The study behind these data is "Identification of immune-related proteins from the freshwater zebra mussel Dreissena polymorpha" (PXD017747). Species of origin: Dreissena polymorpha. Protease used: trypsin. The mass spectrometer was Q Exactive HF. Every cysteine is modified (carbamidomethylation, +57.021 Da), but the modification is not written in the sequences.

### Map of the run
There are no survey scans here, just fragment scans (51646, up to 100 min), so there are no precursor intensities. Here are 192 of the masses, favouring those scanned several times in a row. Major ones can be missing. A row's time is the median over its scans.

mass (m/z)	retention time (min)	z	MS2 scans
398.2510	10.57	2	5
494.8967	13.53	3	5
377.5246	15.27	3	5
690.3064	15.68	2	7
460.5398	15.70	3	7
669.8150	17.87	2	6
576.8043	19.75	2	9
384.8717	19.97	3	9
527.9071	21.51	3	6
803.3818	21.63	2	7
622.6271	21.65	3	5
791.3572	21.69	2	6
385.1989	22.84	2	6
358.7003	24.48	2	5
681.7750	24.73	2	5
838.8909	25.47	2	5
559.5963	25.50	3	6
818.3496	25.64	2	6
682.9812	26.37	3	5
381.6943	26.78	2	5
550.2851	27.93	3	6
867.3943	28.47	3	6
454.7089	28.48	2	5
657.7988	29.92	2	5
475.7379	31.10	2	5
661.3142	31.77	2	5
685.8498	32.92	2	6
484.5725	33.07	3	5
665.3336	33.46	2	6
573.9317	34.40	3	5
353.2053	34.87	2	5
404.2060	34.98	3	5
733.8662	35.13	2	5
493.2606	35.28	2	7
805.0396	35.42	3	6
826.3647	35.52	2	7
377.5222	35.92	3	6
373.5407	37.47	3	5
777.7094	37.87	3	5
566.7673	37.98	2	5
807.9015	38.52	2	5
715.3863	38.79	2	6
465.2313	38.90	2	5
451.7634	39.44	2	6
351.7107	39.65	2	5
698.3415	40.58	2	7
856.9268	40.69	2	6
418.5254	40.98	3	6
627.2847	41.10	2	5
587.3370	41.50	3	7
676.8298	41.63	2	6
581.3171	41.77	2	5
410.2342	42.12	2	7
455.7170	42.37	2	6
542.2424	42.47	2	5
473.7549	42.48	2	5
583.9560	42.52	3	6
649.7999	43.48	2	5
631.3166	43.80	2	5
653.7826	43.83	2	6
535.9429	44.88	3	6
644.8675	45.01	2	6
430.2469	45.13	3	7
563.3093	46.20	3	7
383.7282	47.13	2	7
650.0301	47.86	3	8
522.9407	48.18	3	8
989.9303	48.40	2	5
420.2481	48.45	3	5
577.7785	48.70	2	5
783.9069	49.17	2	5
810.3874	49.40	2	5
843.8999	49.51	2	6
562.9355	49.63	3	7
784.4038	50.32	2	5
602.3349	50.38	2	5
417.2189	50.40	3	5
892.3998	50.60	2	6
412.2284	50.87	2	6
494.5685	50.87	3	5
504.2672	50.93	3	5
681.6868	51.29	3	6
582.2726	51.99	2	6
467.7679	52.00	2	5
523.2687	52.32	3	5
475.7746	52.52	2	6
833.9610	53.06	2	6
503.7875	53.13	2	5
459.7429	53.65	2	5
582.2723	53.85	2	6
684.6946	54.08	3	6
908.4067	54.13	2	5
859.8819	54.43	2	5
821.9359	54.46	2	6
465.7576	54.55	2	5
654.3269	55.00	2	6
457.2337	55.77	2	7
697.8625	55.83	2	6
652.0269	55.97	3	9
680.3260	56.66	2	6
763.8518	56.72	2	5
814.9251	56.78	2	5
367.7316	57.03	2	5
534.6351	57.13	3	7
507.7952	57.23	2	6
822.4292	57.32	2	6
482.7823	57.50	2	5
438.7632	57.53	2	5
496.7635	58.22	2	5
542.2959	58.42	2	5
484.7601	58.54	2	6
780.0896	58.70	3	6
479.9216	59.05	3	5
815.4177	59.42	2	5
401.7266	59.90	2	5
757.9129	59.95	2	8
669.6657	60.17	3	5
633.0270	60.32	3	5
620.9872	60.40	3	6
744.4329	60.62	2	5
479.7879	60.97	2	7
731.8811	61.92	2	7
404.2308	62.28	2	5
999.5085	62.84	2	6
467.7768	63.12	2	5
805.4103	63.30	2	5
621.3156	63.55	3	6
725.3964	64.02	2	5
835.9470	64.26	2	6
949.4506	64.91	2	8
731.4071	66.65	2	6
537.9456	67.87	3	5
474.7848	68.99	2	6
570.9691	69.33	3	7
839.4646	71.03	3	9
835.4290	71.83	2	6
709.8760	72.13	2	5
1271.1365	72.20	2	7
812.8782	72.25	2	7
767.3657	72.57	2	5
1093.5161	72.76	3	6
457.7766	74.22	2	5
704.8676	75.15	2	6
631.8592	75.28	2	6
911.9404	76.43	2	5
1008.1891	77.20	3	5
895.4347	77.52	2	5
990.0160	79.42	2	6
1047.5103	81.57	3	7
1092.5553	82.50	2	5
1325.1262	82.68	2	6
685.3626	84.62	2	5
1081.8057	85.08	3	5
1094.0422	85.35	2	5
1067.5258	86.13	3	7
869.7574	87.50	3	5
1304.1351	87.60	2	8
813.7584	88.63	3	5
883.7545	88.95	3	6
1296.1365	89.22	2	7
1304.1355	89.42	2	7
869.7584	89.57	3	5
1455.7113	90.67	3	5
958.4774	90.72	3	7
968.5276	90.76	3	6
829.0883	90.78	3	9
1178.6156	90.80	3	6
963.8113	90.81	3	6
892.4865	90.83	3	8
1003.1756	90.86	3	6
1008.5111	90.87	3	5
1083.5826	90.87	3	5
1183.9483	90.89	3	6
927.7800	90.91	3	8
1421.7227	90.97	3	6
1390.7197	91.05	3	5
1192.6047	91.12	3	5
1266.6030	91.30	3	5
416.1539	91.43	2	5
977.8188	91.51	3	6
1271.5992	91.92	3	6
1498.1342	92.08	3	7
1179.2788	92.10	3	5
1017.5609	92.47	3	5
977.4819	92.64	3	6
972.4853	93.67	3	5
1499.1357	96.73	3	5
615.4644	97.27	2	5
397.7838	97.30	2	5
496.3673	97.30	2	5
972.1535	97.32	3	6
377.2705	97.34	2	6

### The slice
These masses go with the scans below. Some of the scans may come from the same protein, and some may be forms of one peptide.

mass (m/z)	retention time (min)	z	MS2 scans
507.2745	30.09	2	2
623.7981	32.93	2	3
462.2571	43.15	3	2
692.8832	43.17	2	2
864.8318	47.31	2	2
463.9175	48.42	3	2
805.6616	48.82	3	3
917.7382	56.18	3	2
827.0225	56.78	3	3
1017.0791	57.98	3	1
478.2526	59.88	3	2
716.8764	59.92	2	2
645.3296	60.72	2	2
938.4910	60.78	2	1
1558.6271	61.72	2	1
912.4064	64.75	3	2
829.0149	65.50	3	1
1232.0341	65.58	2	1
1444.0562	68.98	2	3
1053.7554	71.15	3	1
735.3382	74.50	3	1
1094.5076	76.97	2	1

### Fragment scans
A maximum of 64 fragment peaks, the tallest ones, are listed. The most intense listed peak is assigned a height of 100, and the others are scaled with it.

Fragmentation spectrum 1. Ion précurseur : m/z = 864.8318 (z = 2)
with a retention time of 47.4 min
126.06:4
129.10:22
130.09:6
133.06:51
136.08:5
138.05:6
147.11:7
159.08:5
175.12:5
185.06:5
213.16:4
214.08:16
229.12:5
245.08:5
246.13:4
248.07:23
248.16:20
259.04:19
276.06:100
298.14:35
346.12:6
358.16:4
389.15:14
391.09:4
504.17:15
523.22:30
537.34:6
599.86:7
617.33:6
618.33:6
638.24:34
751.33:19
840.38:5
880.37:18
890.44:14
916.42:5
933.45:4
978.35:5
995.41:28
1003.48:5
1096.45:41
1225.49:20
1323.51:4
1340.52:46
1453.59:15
Peak assignments: 147.11: y1 +K, 248.16: y2 +T, 523.22: y4 +CD, 638.24: y5 +D, 751.33: y6 +L, 880.37: y7 +E, 995.41: y8 +D, 1096.45: y9 +T, 1225.49: y10 +E, 1340.52: y11 +D, 1453.59: y12 +L, 276.06: b2 +DC, 389.15: b3 +L, 504.17: b4 +D, 129.10: y1-H2O, 130.09: y1-NH3, 248.07: a2, 229.12: int(LD), 245.08: int(DE), 346.12: int(DET), 358.16: int(LDE), 391.09: int(DCD)
Proposed peptides:
1. DCLDETDELDCDTK (confidence 99%)
Protein: C1q domain-containing protein (DPMN_163973, A0A9D4EUZ5)

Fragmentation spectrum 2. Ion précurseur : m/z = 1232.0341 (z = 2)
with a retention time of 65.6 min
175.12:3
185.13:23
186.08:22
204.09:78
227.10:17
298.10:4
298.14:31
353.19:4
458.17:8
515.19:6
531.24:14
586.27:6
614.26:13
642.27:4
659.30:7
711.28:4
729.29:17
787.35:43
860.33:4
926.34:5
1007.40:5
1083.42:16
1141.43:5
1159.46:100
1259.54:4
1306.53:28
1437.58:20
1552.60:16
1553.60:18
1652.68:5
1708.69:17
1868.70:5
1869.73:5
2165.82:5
Peak assignments: 531.24: y4, 659.30: y5 +Q, 787.35: y7 +GA, 1159.46: y10 +PCD, 1306.53: y11 +F, 1437.58: y12 +M, 1552.60: y13 +D, 1708.69: y15 +GV, 1083.42: y19 2+, 185.13: b2 +AL, 353.19: y3-H2O, 642.27: y5-NH3, 926.34: y16-NH3 2+, 227.10: int(PE), 298.14: int(PEA), 458.17: int(PEAC), 515.19: int(PEACG), 614.26: int(PEACGV), 1553.60: y13 M+1
Proposed peptides:
1. ALLPEACGVDMFPCDGAQCHSK (confidence 99%)
Protein: C1q domain-containing protein (DPMN_163973, A0A9D4EUZ5)

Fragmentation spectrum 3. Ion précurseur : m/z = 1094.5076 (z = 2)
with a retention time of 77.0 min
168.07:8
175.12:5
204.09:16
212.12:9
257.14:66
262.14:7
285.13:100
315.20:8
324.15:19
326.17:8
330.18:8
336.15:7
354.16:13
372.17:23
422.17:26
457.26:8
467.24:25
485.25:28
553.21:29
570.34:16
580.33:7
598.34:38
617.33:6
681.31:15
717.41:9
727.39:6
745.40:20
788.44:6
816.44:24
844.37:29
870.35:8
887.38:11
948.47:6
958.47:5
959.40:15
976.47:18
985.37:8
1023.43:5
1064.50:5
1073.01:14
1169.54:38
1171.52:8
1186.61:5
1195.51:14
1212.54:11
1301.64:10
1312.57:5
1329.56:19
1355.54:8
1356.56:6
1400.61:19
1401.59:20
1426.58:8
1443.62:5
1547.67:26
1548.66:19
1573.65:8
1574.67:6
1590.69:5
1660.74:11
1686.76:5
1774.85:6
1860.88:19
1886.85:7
Peak assignments: 262.14: y2 +DK, 422.17: y3 +C, 553.21: y4 +M, 887.38: y6 +YK[Carbamyl], 1212.54: y9 +PID, 1443.62: y11 +AC, 1590.69: y12 +F, 285.13: b2 +HF, 372.17: b3 +S, 485.25: b4 +L, 598.34: b5 +L, 745.40: b6 +F, 816.44: b7 +A, 976.47: b8 +C, 1186.61: b10 +PI, 1301.64: b11 +D, 870.35: y6-NH3, 985.37: y7-NH3, 1195.51: y9-NH3, 1355.54: y10-NH3, 1426.58: y11-NH3, 1573.65: y12-NH3, 1886.85: y15-NH3, 354.16: b3-H2O, 467.24: b4-H2O, 580.33: b5-H2O, 727.39: b6-H2O, 958.47: b8-H2O, 257.14: a2, 457.26: a4, 570.34: a5, 717.41: a6, 788.44: a7, 948.47: a8, 326.17: int(PID)
Proposed peptides:
1. HFSLLFACPIDYK[Carbamyl]MCDK (confidence 75%)
2. something unlisted (confidence 25%)
Protein: C1q domain-containing protein (DPMN_163973, A0A9D4EUZ5), if the peptide is right

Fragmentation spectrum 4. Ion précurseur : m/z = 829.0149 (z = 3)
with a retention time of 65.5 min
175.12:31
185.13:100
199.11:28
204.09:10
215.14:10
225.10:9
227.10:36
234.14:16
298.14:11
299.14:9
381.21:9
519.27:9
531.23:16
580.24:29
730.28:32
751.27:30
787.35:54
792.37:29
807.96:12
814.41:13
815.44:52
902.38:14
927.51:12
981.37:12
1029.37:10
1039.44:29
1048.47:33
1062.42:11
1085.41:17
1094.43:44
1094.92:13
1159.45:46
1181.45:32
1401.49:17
Peak assignments: 234.14: y2 +SK, 531.23: y4 +CH, 787.35: y7 +GAQ, 902.38: y8 +D, 1159.45: y10 +PC, 580.24: y10 2+, 981.37: y17 2+, 1094.43: y19 2+ +PE, 185.13: b2 +AL, 1048.47: b10, 1085.41: y19-H2O 2+, 199.11: int(PE-CO), 227.10: int(PE), 298.14: int(PEA)
Proposed peptides:
1. ALLPEACGVDMFPCDGAQCHSK with a sodium ion in place of a proton (+21.982 Da); the site is not settled (confidence 40%)
2. something unlisted (confidence 60%)
Protein: C1q domain-containing protein (DPMN_163973, A0A9D4EUZ5), if the peptide is right

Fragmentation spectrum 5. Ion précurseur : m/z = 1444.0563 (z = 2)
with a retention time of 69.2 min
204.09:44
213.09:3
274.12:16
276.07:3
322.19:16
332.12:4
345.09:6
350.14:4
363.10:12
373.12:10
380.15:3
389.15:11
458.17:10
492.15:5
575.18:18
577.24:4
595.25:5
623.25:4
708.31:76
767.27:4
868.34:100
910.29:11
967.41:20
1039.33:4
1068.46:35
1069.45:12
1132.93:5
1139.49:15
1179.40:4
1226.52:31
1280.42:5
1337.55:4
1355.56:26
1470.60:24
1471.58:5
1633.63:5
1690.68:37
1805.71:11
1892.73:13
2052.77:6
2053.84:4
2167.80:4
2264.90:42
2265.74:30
Peak assignments: 322.19: y2 +FR, 708.31: y5 +PCE, 868.34: y6 +C, 967.41: y7 +V, 1068.46: y8 +T, 1139.49: y9 +A, 1226.52: y10 +S, 1355.56: y11 +E, 1470.60: y12 +D, 1690.68: y14 +GY, 1805.71: y15 +D, 1892.73: y16 +S, 2052.77: y17 +C, 2167.80: y18 +D, 1132.93: y19 2+ +P, 274.12: b2 +LC, 389.15: b3 +D, 623.25: b5 +SF, 1337.55: y11-H2O, 458.17: b4-H2O, 1179.40: b10-H2O, 595.25: a5, 213.09: int(PD), 276.07: int(CD), 332.12: int(DSF-H2O), 345.09: int(CDS-H2O), 350.14: int(DSF), 363.10: int(CDS), 373.12: int(PDC), 575.18: int(PDCSD)
Proposed peptides:
1. LCDSFPDCSDGYDESATVCPCEFR (confidence 99%)
Protein: C1q domain-containing protein (DPMN_163973, A0A9D4EUZ5)

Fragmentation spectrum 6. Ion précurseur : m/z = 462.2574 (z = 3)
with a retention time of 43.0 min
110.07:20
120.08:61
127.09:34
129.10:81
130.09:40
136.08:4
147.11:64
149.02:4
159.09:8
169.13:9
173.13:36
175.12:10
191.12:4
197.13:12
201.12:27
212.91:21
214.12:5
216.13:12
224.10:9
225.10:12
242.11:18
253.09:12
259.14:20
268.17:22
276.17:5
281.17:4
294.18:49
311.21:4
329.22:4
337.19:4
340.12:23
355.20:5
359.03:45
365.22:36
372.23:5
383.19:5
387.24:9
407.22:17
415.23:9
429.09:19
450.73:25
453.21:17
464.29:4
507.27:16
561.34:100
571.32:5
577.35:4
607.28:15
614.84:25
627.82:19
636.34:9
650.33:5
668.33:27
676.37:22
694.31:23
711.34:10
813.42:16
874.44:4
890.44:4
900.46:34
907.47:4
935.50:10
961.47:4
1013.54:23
Peak assignments: 147.11: y1 +K, 294.18: y2 +F, 365.22: y3 +A, 464.29: y4 +V, 561.34: y5 +P, 281.17: y5 2+, 813.42: y7 +HD, 407.22: y7 2+, 900.46: y8 +S, 450.73: y8 2+, 1013.54: y9 +L, 507.27: y9 2+, 636.34: y11 2+ +SK[Carbamyl], 201.12: b2 +IS, 129.10: y1-H2O, 130.09: y1-NH3, 276.17: y2-H2O, 627.82: y11-NH3 2+, 173.13: a2, 169.13: int(PV-CO), 197.13: int(PV), 225.10: int(SH), 253.09: int(HD), 259.14: int(SK[Carbamyl]), 268.17: int(PVA), 340.12: int(SHD), 383.19: int(DPVA), 415.23: int(PVAF), 453.21: int(LSHD), 110.07: imm(H), 120.08: imm(F)
Proposed peptides:
1. ISK[Carbamyl]LSHDPVAFK (confidence 80%)
2. [Carbamyl]-ISKLSHDPVAFK (confidence 10%)
3. something unlisted (confidence 10%)
The site of the modification is ambiguous.
Protein: C1q domain-containing protein (DPMN_163973, A0A9D4EUZ5)

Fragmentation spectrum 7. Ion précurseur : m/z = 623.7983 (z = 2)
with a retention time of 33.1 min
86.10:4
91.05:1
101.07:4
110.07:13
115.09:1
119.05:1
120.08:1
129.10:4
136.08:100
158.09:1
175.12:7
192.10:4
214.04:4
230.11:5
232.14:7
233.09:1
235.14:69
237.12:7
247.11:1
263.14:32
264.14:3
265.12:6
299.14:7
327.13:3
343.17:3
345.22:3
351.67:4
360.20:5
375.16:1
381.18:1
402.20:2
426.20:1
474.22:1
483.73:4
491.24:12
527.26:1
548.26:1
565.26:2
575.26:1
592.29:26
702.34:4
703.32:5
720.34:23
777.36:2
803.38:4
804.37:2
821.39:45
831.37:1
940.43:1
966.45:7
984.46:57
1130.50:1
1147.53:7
Peak assignments: 175.12: y1 +R, 232.14: y2 +G, 360.20: y3 +Q, 491.24: y4 +M, 592.29: y5 +T, 720.34: y6 +Q, 821.39: y7 +T, 984.46: y8 +Y, 263.14: b2 +VY, 426.20: b3 +Y, 158.09: y1-NH3, 343.17: y3-NH3, 474.22: y4-NH3, 575.26: y5-NH3, 702.34: y6-H2O, 703.32: y6-NH3, 351.67: y6-H2O 2+, 803.38: y7-H2O, 804.37: y7-NH3, 402.20: y7-H2O 2+, 966.45: y8-H2O, 483.73: y8-H2O 2+, 565.26: y9-H2O 2+, 235.14: a2, 230.11: int(TQ), 233.09: int(TM), 237.12: int(YT-CO), 247.11: int(YT-H2O), 265.12: int(YT), 299.14: int(YY-CO), 327.13: int(YY), 101.07: imm(Q), 136.08: imm(Y)
Proposed peptides:
1. VYYTQTMQGR (confidence 99%)
Protein: C1q domain-containing protein (DPMN_163973, A0A9D4EUZ5)

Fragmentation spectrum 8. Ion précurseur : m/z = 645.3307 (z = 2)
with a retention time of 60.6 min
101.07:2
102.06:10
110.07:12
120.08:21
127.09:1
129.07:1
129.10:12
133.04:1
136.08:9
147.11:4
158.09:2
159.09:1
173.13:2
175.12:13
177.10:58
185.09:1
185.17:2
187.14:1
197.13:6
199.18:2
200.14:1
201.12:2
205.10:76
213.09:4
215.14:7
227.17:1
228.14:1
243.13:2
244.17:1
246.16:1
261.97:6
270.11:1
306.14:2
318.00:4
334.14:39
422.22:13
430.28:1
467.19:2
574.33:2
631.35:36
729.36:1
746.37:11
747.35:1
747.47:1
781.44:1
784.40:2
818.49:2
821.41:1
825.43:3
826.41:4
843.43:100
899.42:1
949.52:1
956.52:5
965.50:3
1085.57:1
Peak assignments: 175.12: y1 +R, 246.16: y2 +A, 430.28: y4 +AL, 574.33: y6 +GS, 631.35: y7 +G, 843.43: y9 +PD, 422.22: y9 2+, 956.52: y10 +I, 1085.57: y11 +E, 205.10: b2 +GF, 334.14: b3 +E, 158.09: y1-NH3, 729.36: y8-NH3, 825.43: y9-H2O, 826.41: y9-NH3, 177.10: a2, 306.14: a3, 185.09: int(PD-CO), 213.09: int(PD), 215.14: int(EI-CO), 243.13: int(EI), 270.11: int(PDG), 102.06: imm(E), 120.08: imm(F)
Proposed peptides:
1. GFEIPDGGSALAR (confidence 99%)
Protein: a variant or close relative of C1q domain-containing protein (DPMN_163973, A0A9D4EUZ5)

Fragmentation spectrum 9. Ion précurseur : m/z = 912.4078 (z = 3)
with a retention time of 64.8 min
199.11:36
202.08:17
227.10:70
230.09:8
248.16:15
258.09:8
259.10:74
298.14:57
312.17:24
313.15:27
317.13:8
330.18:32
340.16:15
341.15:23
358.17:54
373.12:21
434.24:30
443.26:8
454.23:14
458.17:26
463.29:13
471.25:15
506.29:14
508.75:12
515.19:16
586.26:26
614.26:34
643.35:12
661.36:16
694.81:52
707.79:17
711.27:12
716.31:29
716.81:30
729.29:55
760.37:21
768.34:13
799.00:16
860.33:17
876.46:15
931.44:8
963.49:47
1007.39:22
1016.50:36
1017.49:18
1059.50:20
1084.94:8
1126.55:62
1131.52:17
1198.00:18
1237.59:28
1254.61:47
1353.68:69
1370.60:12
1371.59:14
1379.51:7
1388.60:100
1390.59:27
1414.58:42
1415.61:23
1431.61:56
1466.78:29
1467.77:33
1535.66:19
Peak assignments: -
Proposed peptides: no reliable match

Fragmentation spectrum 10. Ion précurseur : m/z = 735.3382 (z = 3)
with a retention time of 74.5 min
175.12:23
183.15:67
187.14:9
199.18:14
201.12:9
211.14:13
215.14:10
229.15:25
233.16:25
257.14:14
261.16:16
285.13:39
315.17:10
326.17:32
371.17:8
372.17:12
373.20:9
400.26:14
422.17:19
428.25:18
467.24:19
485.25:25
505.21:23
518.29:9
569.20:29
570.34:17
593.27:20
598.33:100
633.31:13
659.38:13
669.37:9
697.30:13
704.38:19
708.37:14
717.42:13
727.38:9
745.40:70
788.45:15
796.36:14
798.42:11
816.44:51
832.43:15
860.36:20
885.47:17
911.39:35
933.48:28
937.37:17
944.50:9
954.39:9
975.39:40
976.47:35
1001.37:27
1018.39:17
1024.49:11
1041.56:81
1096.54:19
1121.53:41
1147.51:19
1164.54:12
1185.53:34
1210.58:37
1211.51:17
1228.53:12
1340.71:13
Peak assignments: -
Proposed peptides: unknown

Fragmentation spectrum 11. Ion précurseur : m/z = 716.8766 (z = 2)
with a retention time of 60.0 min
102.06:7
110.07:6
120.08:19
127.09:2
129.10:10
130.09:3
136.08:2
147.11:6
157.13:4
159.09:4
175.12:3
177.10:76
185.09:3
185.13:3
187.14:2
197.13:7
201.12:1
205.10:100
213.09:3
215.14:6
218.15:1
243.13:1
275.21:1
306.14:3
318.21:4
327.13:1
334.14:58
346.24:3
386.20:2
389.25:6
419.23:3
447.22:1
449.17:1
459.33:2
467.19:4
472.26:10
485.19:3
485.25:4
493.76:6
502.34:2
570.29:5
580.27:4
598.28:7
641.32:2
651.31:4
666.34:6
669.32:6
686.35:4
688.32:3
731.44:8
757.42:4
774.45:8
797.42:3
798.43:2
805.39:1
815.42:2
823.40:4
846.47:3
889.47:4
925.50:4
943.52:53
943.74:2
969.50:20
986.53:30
Peak assignments: 147.11: y1 +K, 318.21: y2 +K[Carbamyl], 389.25: y3 +A, 502.34: y4 +L, 774.45: y8, 889.47: y9 +D, 986.53: y10 +P, 493.76: y10 2+, 205.10: b2 +GF, 334.14: b3 +E, 447.22: b4 +I, 129.10: y1-H2O, 130.09: y1-NH3, 757.42: y8-NH3, 969.50: y10-NH3, 485.25: y10-NH3 2+, 177.10: a2, 306.14: a3, 419.23: a4, 157.13: int(AL-CO), 185.09: int(PD-CO), 185.13: int(AL), 213.09: int(PD), 215.14: int(EI-CO), 243.13: int(EI), 327.13: int(PDGG), 102.06: imm(E), 120.08: imm(F)
Proposed peptides:
1. GFEIPDGGSALAK[Carbamyl]K (confidence 90%)
Protein: C1q domain-containing protein (DPMN_163973, A0A9D4EUZ5)

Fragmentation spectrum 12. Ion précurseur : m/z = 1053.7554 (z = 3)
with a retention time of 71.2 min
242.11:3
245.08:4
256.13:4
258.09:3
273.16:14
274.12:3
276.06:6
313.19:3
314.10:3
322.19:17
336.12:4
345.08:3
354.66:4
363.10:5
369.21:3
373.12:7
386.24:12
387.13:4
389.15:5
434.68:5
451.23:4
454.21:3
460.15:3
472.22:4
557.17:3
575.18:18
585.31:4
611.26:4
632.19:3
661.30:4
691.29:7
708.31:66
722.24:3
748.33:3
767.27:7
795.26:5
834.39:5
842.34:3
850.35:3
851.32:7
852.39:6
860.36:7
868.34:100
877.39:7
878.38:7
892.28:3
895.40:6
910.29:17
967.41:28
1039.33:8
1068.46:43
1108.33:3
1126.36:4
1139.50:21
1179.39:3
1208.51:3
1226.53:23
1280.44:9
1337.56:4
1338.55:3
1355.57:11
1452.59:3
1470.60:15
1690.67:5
Relative to scan 5, the neutral mass is about 272.15 Da heavier. The peaks in common include that scan's y6, y7, y8, y9, y10, y11, y12 and y14. Moved by the same mass: that scan's b3 to 661.30 (b5 here), b5 to 895.40 (b7 here).
Peak assignments: 322.19: y2 +FR, 451.23: y3 +E, 611.26: y4 +C, 708.31: y5 +P, 354.66: y5 2+, 868.34: y6 +C, 434.68: y6 2+, 967.41: y7 +V, 1068.46: y8 +T, 1139.50: y9 +A, 1226.53: y10 +S, 1355.57: y11 +E, 1470.60: y12 +D, 1690.67: y14 +GY, 273.16: b2 +TK[Carbamyl], 386.24: b3 +L, 661.30: b5 +CD, 748.33: b6 +S, 895.40: b7 +F, 691.29: y5-NH3, 851.32: y6-NH3, 1337.56: y11-H2O, 1338.55: y11-NH3, 1452.59: y12-H2O, 256.13: b2-NH3, 369.21: b3-NH3, 877.39: b7-H2O, 245.08: int(DE), 258.09: int(CP), 274.12: int(LC), 276.06: int(CD), 336.12: int(DGY), 345.08: int(CDS-H2O), 363.10: int(CDS), 373.12: int(PDC), 387.13: int(PCE), 389.15: int(LCD), 460.15: int(PDCS), 575.18: int(PDCSD)
Proposed peptides:
1. TK[Carbamyl]LCDSFPDCSDGYDESATVCPCEFR (confidence 90%)
Protein: C1q domain-containing protein (DPMN_163973, A0A9D4EUZ5)

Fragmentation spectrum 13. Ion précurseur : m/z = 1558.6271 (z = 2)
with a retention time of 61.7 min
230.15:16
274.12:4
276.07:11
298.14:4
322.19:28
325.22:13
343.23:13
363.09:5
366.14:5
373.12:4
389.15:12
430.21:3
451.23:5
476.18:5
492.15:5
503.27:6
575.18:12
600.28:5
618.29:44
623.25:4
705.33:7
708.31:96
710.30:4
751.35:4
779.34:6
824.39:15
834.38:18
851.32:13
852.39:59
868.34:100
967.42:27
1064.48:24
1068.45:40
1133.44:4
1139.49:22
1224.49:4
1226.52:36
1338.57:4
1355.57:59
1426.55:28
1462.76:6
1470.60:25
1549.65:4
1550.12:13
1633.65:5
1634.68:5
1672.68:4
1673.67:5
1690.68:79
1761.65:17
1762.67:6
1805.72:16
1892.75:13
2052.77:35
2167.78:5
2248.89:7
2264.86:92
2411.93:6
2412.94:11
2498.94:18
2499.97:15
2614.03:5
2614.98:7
Compared with scan 12, this peptide measures about 43.00 Da lighter. Shared peaks include that scan's y6, y7, y8, y9, y10, y11, y12 and y14. Shifted by that mass: that scan's b2 to 230.15, b3 to 343.23, b5 to 618.29, b6 to 705.33, b7 to 852.39.
Peak assignments: 322.19: y2 +FR, 451.23: y3 +E, 708.31: y5 +PC, 868.34: y6 +C, 967.42: y7 +V, 1068.45: y8 +T, 1139.49: y9 +A, 1226.52: y10 +S, 1355.57: y11 +E, 1470.60: y12 +D, 1633.65: y13 +Y, 1690.68: y14 +G, 1805.72: y15 +D, 1892.75: y16 +S, 2052.77: y17 +C, 2167.78: y18 +D, 2264.86: y19 +P, 2411.93: y20 +F, 2498.94: y21 +S, 230.15: b2 +TK, 343.23: b3 +L, 503.27: b4 +C, 618.29: b5 +D, 705.33: b6 +S, 852.39: b7 +F, 1064.48: b9 +PD, 1224.49: b10 +C, 1426.55: b12 +SD, 1761.65: b15 +GYD, 2248.89: b20, 851.32: y6-NH3, 1672.68: y14-H2O, 1673.67: y14-NH3, 325.22: b3-H2O, 600.28: b5-H2O, 834.38: b7-H2O, 824.39: a7, 1550.12: precursor-NH3 2+, 274.12: int(LC), 276.07: int(CD), 363.09: int(CDS), 389.15: int(LCD), 476.18: int(LCDS), 575.18: int(PDCSD), 2412.94: y20 M+1
Proposed peptides:
1. TKLCDSFPDCSDGYDESATVCPCEFR (confidence 99%)
Protein: C1q domain-containing protein (DPMN_163973, A0A9D4EUZ5)

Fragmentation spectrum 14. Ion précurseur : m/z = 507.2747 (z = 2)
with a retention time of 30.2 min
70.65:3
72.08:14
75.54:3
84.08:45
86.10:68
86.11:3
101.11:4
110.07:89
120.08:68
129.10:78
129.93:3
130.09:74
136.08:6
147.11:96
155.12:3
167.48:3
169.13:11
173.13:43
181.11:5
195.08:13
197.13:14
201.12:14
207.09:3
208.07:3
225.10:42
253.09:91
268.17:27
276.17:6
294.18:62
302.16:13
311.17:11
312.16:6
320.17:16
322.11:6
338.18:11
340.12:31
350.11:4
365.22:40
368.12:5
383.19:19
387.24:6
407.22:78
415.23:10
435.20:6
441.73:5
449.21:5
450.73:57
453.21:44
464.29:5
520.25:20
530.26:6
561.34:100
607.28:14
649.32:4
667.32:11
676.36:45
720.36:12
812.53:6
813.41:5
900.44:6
Peak assignments: 147.11: y1 +K, 294.18: y2 +F, 365.22: y3 +A, 464.29: y4 +V, 561.34: y5 +P, 676.36: y6 +D, 407.22: y7 2+ +H, 450.73: y8 2+ +S, 201.12: b2 +LS, 338.18: b3 +H, 453.21: b4 +D, 649.32: b6 +PV, 720.36: b7 +A, 129.10: y1-H2O, 130.09: y1-NH3, 441.73: y8-H2O 2+, 320.17: b3-H2O, 435.20: b4-H2O, 173.13: a2, 169.13: int(PV-CO), 197.13: int(PV), 207.09: int(SH-H2O), 225.10: int(SH), 253.09: int(HD), 268.17: int(PVA), 312.16: int(DPV), 340.12: int(SHD), 383.19: int(DPVA), 415.23: int(PVAF), 449.21: int(HDPV), 72.08: imm(V), 84.08: imm(K-NH3), 86.10: imm(L/I), 101.11: imm(K), 110.07: imm(H), 120.08: imm(F)
Proposed peptides:
1. LSHDPVAFK (confidence 99%)
Protein: C1q domain-containing protein (DPMN_163973, A0A9D4EUZ5)

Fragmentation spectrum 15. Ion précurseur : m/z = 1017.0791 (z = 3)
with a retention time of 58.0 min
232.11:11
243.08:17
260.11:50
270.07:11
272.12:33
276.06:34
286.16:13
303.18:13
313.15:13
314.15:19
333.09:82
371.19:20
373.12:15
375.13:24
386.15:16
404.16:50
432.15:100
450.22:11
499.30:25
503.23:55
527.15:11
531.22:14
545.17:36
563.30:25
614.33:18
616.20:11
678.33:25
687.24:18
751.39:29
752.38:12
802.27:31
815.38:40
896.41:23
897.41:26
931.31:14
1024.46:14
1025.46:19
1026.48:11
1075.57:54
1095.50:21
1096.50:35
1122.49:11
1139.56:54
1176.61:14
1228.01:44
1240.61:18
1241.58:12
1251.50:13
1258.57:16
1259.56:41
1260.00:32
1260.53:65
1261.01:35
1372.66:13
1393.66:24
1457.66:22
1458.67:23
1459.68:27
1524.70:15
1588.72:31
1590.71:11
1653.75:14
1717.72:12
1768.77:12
Peak assignments: 303.18: y2 +QR, 450.22: y3 +M[Oxidation], 563.30: y4 +L, 678.33: y5 +D, 815.38: y6 +H, 1139.56: y9 +PNI, 1240.61: y10 +T, 1457.66: y12 +GC, 1588.72: y13 +M, 1717.72: y14 +E, 1260.00: y22 2+, 260.11: b2 +VC, 375.13: b3 +D, 432.15: b4 +G, 531.22: b5 +V, 499.30: y4-CH4SO, 614.33: y5-CH4SO, 751.39: y6-CH4SO, 1075.57: y9-CH4SO, 1176.61: y10-CH4SO, 1393.66: y12-CH4SO, 1524.70: y13-CH4SO, 1653.75: y14-CH4SO, 1768.77: y15-CH4SO, 1228.01: y22-CH4SO 2+, 1251.50: y22-NH3 2+, 232.11: a2, 404.16: a4, 503.23: a5, 272.12: int(DGV), 313.15: int(TPN), 333.09: int(CDG), 373.12: int(PDC), 545.17: int(PDCGD), 616.20: int(PDCGDA)
Proposed peptides:
1. VCDGVPDCGDAADEMGCTPNIHDLM[Oxidation]QR (confidence 99%)
Protein: C1q domain-containing protein (DPMN_163973, A0A9D4EUZ5)

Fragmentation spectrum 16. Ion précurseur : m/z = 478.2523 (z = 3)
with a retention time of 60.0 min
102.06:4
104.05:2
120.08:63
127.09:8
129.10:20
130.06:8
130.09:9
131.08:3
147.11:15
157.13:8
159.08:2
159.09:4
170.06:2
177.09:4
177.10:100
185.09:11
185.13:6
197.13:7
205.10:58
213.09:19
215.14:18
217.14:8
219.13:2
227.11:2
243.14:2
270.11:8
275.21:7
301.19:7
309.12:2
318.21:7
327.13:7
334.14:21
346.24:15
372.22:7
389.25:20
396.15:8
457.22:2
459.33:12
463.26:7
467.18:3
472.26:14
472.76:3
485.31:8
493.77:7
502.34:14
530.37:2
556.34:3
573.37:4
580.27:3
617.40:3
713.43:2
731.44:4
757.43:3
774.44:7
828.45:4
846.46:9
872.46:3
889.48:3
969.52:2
Same neutral mass as scan 11, at another charge and at about the same time. Shared peaks include that scan's b3, y1, y2, y3, y4, y8, y9 and y10 2+.
Peak assignments: 147.11: y1 +K, 318.21: y2 +K[Carbamyl], 389.25: y3 +A, 502.34: y4 +L, 573.37: y5 +A, 774.44: y8 +GGS, 889.48: y9 +D, 493.77: y10 2+ +P, 205.10: b2 +GF, 334.14: b3 +E, 129.10: y1-H2O, 130.09: y1-NH3, 301.19: y2-NH3, 372.22: y3-NH3, 485.31: y4-NH3, 556.34: y5-NH3, 757.43: y8-NH3, 177.10: a2, 131.08: int(SA-CO), 157.13: int(AL-CO), 159.08: int(SA), 185.09: int(PD-CO), 185.13: int(AL), 213.09: int(PD), 243.14: int(AK[Carbamyl]), 270.11: int(PDG), 327.13: int(PDGG), 102.06: imm(E), 120.08: imm(F)
Proposed peptides:
1. GFEIPDGGSALAK[Carbamyl]K (confidence 85%)
2. something unlisted (confidence 15%)
Protein: C1q domain-containing protein (DPMN_163973, A0A9D4EUZ5)

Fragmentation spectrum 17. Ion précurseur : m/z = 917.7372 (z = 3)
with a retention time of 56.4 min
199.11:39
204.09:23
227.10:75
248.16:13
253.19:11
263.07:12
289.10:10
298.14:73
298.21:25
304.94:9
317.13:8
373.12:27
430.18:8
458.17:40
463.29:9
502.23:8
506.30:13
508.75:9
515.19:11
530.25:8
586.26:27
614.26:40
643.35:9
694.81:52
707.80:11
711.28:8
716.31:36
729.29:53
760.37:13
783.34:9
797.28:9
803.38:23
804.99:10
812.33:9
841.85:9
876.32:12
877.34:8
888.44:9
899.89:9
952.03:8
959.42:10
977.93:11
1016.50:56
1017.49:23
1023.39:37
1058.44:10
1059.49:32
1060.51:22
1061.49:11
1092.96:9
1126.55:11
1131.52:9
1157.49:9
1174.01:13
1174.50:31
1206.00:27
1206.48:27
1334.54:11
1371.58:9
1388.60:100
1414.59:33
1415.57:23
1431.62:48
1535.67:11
Peak assignments: -
Proposed peptides: unknown

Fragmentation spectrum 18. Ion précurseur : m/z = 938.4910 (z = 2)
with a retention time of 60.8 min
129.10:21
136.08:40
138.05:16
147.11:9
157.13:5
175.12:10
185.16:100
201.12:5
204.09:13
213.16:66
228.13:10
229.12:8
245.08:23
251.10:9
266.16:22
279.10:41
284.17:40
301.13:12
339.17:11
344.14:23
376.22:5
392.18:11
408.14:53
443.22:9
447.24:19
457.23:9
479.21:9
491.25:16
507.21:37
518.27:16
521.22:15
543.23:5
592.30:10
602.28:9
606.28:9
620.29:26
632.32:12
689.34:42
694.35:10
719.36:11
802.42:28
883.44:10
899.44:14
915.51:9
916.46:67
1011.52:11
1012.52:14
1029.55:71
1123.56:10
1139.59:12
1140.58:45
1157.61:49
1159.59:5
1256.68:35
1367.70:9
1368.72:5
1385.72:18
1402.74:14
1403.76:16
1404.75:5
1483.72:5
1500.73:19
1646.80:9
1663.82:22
Peak assignments: 147.11: y1 +K, 284.17: y2 +H, 447.24: y3 +Y, 518.27: y4 +A, 632.32: y5 +N, 689.34: y6 +G, 802.42: y7 +L, 916.46: y8 +N, 1029.55: y9 +L, 1157.61: y10 +Q, 1256.68: y11 +V, 1385.72: y12 +E, 1500.73: y13 +D, 1663.82: y14 +Y, 213.16: b2 +VI, 376.22: b3 +Y, 491.25: b4 +D, 620.29: b5 +E, 719.36: b6 +V, 129.10: y1-H2O, 266.16: y2-H2O, 899.44: y8-NH3, 1012.52: y9-NH3, 1140.58: y10-NH3, 1367.70: y12-H2O, 1483.72: y13-NH3, 602.28: b5-H2O, 185.16: a2, 592.30: a5, 201.12: int(EV-CO), 228.13: int(VQ), 229.12: int(EV), 245.08: int(DE), 251.10: int(YD-CO), 279.10: int(YD), 301.13: int(YH), 344.14: int(DEV), 392.18: int(IYD), 408.14: int(YDE), 507.21: int(YDEV), 521.22: int(IYDE), 136.08: imm(Y)
Proposed peptides:
1. VIYDEVQLNLGNAYHK (confidence 90%)
Protein: C1q domain-containing protein (DPMN_163973, A0A9D4EUZ5)

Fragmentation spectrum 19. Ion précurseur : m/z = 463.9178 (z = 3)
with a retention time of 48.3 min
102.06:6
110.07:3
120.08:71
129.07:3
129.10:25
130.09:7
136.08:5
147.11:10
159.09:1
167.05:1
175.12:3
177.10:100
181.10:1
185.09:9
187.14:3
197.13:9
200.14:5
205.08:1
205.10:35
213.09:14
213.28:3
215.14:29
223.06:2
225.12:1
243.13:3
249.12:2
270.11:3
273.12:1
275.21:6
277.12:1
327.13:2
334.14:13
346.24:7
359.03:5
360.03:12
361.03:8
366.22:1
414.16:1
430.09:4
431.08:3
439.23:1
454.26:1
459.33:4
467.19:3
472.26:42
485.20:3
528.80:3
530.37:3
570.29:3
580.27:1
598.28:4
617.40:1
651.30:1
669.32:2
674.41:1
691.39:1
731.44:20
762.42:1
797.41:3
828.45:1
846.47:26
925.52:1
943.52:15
Relative to scan 16, the neutral mass is about 43.00 Da lighter. Shared peaks include scan 16's b2, b3 and y1. Shifted by that mass: scan 16's y2 to 275.21, y3 to 346.24, y4 to 459.33, y5 to 530.37, y8 to 731.44.
Peak assignments: 147.11: y1 +K, 275.21: y2 +K, 346.24: y3 +A, 459.33: y4 +L, 530.37: y5 +A, 617.40: y6 +S, 674.41: y7 +G, 731.44: y8 +G, 366.22: y8 2+, 846.47: y9 +D, 943.52: y10 +P, 472.26: y10 2+, 528.80: y11 2+ +I, 205.10: b2 +GF, 334.14: b3 +E, 129.10: y1-H2O, 130.09: y1-NH3, 828.45: y9-H2O, 925.52: y10-H2O, 177.10: a2, 185.09: int(PD-CO), 200.14: int(AK), 213.09: int(PD), 215.14: int(EI-CO), 225.12: int(EI-H2O), 243.13: int(EI), 249.12: int(FE-CO), 270.11: int(PDG), 273.12: int(GGSA), 277.12: int(FE), 327.13: int(PDGG), 414.16: int(PDGGS), 485.20: int(PDGGSA), 102.06: imm(E), 120.08: imm(F)
Proposed peptides:
1. GFEIPDGGSALAKK (confidence 99%)
Protein: C1q domain-containing protein (DPMN_163973, A0A9D4EUZ5)

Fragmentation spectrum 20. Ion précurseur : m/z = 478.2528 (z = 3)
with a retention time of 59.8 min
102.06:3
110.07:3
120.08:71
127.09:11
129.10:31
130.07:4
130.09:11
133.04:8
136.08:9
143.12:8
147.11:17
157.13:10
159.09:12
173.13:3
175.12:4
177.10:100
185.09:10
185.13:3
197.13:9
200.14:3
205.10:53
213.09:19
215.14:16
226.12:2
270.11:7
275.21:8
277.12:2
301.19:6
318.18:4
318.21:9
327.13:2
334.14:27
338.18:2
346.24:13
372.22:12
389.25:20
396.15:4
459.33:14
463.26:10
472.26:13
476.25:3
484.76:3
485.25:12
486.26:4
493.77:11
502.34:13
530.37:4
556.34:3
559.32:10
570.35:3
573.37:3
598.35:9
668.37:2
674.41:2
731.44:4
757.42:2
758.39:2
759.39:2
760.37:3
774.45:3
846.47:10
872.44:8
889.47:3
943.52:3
Same neutral mass and time as scan 11, whose b2, b3, y2, y3, y4, y8, y9 and y10 2+ are here too. So this is probably the same peptide, though this scan can't settle it alone.
Peak assignments: -
Proposed peptides: no peptide assigned

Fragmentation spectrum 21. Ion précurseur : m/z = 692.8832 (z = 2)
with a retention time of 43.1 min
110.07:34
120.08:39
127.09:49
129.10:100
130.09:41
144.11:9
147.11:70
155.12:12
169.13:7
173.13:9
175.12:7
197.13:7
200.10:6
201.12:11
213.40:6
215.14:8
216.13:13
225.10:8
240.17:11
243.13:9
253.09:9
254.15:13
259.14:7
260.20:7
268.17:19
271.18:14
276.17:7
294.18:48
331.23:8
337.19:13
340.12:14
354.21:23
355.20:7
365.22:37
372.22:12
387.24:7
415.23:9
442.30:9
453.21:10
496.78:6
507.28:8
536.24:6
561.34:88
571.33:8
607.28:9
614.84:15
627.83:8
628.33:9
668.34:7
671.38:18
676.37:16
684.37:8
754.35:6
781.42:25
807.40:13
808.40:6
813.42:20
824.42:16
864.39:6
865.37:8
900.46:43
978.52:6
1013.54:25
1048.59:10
Peak assignments: 147.11: y1 +K, 294.18: y2 +F, 365.22: y3 +A, 561.34: y5 +PV, 676.37: y6 +D, 813.42: y7 +H, 900.46: y8 +S, 1013.54: y9 +L, 507.28: y9 2+, 571.33: y10 2+ +K, 614.84: y11 2+ +S, 372.22: b3 +[Carbamyl]-ISK, 355.20: b6 2+ +LSH, 824.42: b7 +D, 130.09: y1-NH3, 276.17: y2-H2O, 354.21: b3-H2O, 807.40: b7-NH3, 129.10: a1, 216.13: a2, 684.37: precursor-NH3 2+, 169.13: int(PV-CO), 173.13: int(LS-CO), 197.13: int(PV), 201.12: int(LS), 225.10: int(SH), 253.09: int(HD), 268.17: int(PVA), 340.12: int(SHD), 415.23: int(PVAF), 453.21: int(LSHD), 110.07: imm(H), 120.08: imm(F)
Proposed peptides:
1. [Carbamyl]-ISKLSHDPVAFK (confidence 45%)
2. ISK[Carbamyl]LSHDPVAFK (confidence 40%)
3. something unlisted (confidence 15%)
The site of the modification is ambiguous.
Protein: C1q domain-containing protein (DPMN_163973, A0A9D4EUZ5)

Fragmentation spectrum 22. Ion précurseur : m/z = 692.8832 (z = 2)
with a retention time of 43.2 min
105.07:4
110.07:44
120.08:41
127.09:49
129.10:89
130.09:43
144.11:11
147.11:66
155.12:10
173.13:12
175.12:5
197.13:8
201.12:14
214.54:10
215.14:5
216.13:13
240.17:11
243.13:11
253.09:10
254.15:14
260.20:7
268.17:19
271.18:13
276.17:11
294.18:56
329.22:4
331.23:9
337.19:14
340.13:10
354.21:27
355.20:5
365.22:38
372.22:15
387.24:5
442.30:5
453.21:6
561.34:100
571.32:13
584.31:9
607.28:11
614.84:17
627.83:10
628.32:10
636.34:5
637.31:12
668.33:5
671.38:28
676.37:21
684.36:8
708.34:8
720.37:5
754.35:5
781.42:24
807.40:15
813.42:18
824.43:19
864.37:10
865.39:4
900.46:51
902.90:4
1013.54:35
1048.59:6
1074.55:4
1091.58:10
Relative to scan 14, the neutral mass is about 371.22 Da heavier. The peaks in common include that scan's b2, y1, y2, y3, y5 and y6. Shifted by that mass, divided by the ion's charge: scan 14's b4 to 824.43 (b7 here), b7 to 1091.58 (b10 here), y8 2+ to 636.34 (y11 2+ here).
Peak assignments: 147.11: y1 +K, 294.18: y2 +F, 365.22: y3 +A, 561.34: y5 +PV, 676.37: y6 +D, 813.42: y7 +H, 900.46: y8 +S, 1013.54: y9 +L, 636.34: y11 2+ +SK[Carbamyl], 201.12: b2 +IS, 372.22: b3 +K[Carbamyl], 355.20: b6 2+ +LSH, 824.43: b7 +D, 1091.58: b10 +PVA, 129.10: y1-H2O, 130.09: y1-NH3, 276.17: y2-H2O, 584.31: y10-NH3 2+, 627.83: y11-NH3 2+, 354.21: b3-H2O, 807.40: b7-NH3, 1074.55: b10-NH3, 173.13: a2, 684.36: precursor-NH3 2+, 197.13: int(PV), 253.09: int(HD), 268.17: int(PVA), 340.13: int(SHD), 453.21: int(LSHD), 110.07: imm(H), 120.08: imm(F)
Proposed peptides:
1. ISK[Carbamyl]LSHDPVAFK (confidence 85%)
2. something unlisted (confidence 15%)
Protein: C1q domain-containing protein (DPMN_163973, A0A9D4EUZ5)

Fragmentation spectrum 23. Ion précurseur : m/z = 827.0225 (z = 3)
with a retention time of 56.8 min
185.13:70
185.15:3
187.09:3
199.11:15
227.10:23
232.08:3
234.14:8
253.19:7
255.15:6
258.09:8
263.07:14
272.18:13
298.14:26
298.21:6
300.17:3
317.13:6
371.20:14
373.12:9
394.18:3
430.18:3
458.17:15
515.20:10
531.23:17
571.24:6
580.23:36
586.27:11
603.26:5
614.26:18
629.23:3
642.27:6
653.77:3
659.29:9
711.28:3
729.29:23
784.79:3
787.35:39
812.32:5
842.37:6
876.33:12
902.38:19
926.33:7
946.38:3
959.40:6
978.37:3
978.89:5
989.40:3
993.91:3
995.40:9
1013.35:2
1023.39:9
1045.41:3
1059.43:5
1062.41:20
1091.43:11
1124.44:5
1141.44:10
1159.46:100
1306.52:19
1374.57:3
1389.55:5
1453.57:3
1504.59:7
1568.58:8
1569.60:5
Compared with scan 2, this peptide measures about 15.99 Da heavier. Shared peaks include that scan's b2, y4, y5, y7, y10 and y11. Shifted by that mass, divided by the ion's charge: scan 2's y12 to 1453.57, y13 to 1568.58, y19 2+ to 1091.43.
Peak assignments: 234.14: y2 +SK, 371.20: y3 +H, 531.23: y4 +C, 659.29: y5 +Q, 787.35: y7 +GA, 394.18: y7 2+, 902.38: y8 +D, 1062.41: y9 +C, 1159.46: y10 +P, 580.23: y10 2+, 1306.52: y11 +F, 653.77: y11 2+, 1453.57: y12 +M[Oxidation], 1568.58: y13 +D, 784.79: y13 2+, 978.37: y17 2+, 1091.43: y19 2+ +PE, 185.13: b2 +AL, 298.21: b3 +L, 642.27: y5-NH3, 1141.44: y10-H2O, 1504.59: y13-CH4SO, 946.38: y17-CH4SO 2+, 1059.43: y19-CH4SO 2+, 199.11: int(PE-CO), 227.10: int(PE), 232.08: int(AC), 258.09: int(PC), 263.07: int(DM[Oxidation]), 298.14: int(PEA), 317.13: int(CGV), 373.12: int(PCD), 458.17: int(PEAC), 515.20: int(PEACG), 614.26: int(PEACGV), 629.23: int(PCDGAQ)
Proposed peptides:
1. ALLPEACGVDM[Oxidation]FPCDGAQCHSK (confidence 99%)
Protein: C1q domain-containing protein (DPMN_163973, A0A9D4EUZ5)

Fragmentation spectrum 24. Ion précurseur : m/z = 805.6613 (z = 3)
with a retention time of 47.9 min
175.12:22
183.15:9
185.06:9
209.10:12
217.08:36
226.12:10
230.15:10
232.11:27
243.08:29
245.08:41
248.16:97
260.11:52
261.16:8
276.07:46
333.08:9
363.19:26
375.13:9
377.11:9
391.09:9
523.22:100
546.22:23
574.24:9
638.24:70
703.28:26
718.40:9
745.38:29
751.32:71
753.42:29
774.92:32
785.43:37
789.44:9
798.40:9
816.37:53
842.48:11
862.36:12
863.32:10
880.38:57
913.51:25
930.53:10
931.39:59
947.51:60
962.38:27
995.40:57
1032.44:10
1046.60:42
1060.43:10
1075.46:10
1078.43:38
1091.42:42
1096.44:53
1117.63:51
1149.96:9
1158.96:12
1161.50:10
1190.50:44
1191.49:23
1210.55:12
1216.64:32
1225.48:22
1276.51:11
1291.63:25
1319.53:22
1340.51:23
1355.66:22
Relative to scan 1, this peptide measures about 686.31 Da heavier. Recurring here: that scan's y4, y5, y6, y7, y8, y9, y10 and y11. Moved by the same mass: scan 1's b2 to 962.38 (b8 here), b3 to 1075.46 (b9 here), b4 to 1190.50 (b10 here).
Peak assignments: 248.16: y2 +TK, 363.19: y3 +D, 523.22: y4 +C, 638.24: y5 +D, 751.32: y6 +L, 880.38: y7 +E, 995.40: y8 +D, 1096.44: y9 +T, 1225.48: y10 +E, 1340.51: y11 +D, 1078.43: y18 2+, 260.11: b2 +VC, 375.13: b3 +N[Deamidated], 962.38: b8, 1075.46: b9 +L, 1190.50: b10 +D, 1319.53: b11 +E, 230.15: y2-H2O, 862.36: y7-H2O, 1149.96: y19-NH3 2+, 232.11: a2, 217.08: int(TD), 245.08: int(DE), 276.07: int(CN[Deamidated]), 333.08: int(CN[Deamidated]G), 377.11: int(CDT), 391.09: int(DCD)
Proposed peptides:
1. VCN[Deamidated]GVRDCLDETDELDCDTK (confidence 90%)
Protein: C1q domain-containing protein (DPMN_163973, A0A9D4EUZ5)

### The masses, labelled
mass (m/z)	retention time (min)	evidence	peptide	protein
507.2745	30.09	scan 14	LSHDPVAFK	C1q domain-containing protein (A0A9D4EUZ5)
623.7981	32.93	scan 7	VYYTQTMQGR	C1q domain-containing protein (A0A9D4EUZ5)
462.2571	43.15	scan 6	ISK[Carbamyl]LSHDPVAFK (site uncertain)	C1q domain-containing protein (A0A9D4EUZ5)
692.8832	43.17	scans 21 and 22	ISK[Carbamyl]LSHDPVAFK	C1q domain-containing protein (A0A9D4EUZ5)
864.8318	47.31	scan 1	DCLDETDELDCDTK	C1q domain-containing protein (A0A9D4EUZ5)
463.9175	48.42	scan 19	GFEIPDGGSALAKK	C1q domain-containing protein (A0A9D4EUZ5)
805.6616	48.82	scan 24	VCN[Deamidated]GVRDCLDETDELDCDTK	C1q domain-containing protein (A0A9D4EUZ5)
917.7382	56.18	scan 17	unknown	-
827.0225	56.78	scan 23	ALLPEACGVDM[Oxidation]FPCDGAQCHSK	C1q domain-containing protein (A0A9D4EUZ5)
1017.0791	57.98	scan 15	VCDGVPDCGDAADEMGCTPNIHDLM[Oxidation]QR	C1q domain-containing protein (A0A9D4EUZ5)
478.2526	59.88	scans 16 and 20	GFEIPDGGSALAK[Carbamyl]K	C1q domain-containing protein (A0A9D4EUZ5)
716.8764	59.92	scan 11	GFEIPDGGSALAK[Carbamyl]K	C1q domain-containing protein (A0A9D4EUZ5)
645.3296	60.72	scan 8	GFEIPDGGSALAR	a variant or close relative of C1q domain-containing protein (A0A9D4EUZ5)
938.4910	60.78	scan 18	VIYDEVQLNLGNAYHK	C1q domain-containing protein (A0A9D4EUZ5)
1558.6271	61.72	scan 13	TKLCDSFPDCSDGYDESATVCPCEFR	C1q domain-containing protein (A0A9D4EUZ5)
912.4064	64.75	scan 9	unknown	-
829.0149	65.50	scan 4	ALLPEACGVDMFPCDGAQCHSK and a sodium ion in place of a proton (+21.982 Da), position not fixed by the fragments (only a guess)	C1q domain-containing protein (A0A9D4EUZ5), if the peptide is right
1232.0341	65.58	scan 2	ALLPEACGVDMFPCDGAQCHSK	C1q domain-containing protein (A0A9D4EUZ5)
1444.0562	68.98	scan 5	LCDSFPDCSDGYDESATVCPCEFR	C1q domain-containing protein (A0A9D4EUZ5)
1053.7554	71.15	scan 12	TK[Carbamyl]LCDSFPDCSDGYDESATVCPCEFR	C1q domain-containing protein (A0A9D4EUZ5)
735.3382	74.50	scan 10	unknown	-
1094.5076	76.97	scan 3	HFSLLFACPIDYK[Carbamyl]MCDK (uncertain)	C1q domain-containing protein (A0A9D4EUZ5), if the peptide is right

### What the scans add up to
- Scans 1, 2, 5, 6, 7, 8, 11, 12, 13, 14, 15, 16, 18, 19, 21, 22, 23 and 24: 12 peptides of C1q domain-containing protein (DPMN_163973, A0A9D4EUZ5) or of its close relatives. Scans 3 and 4 may belong here too.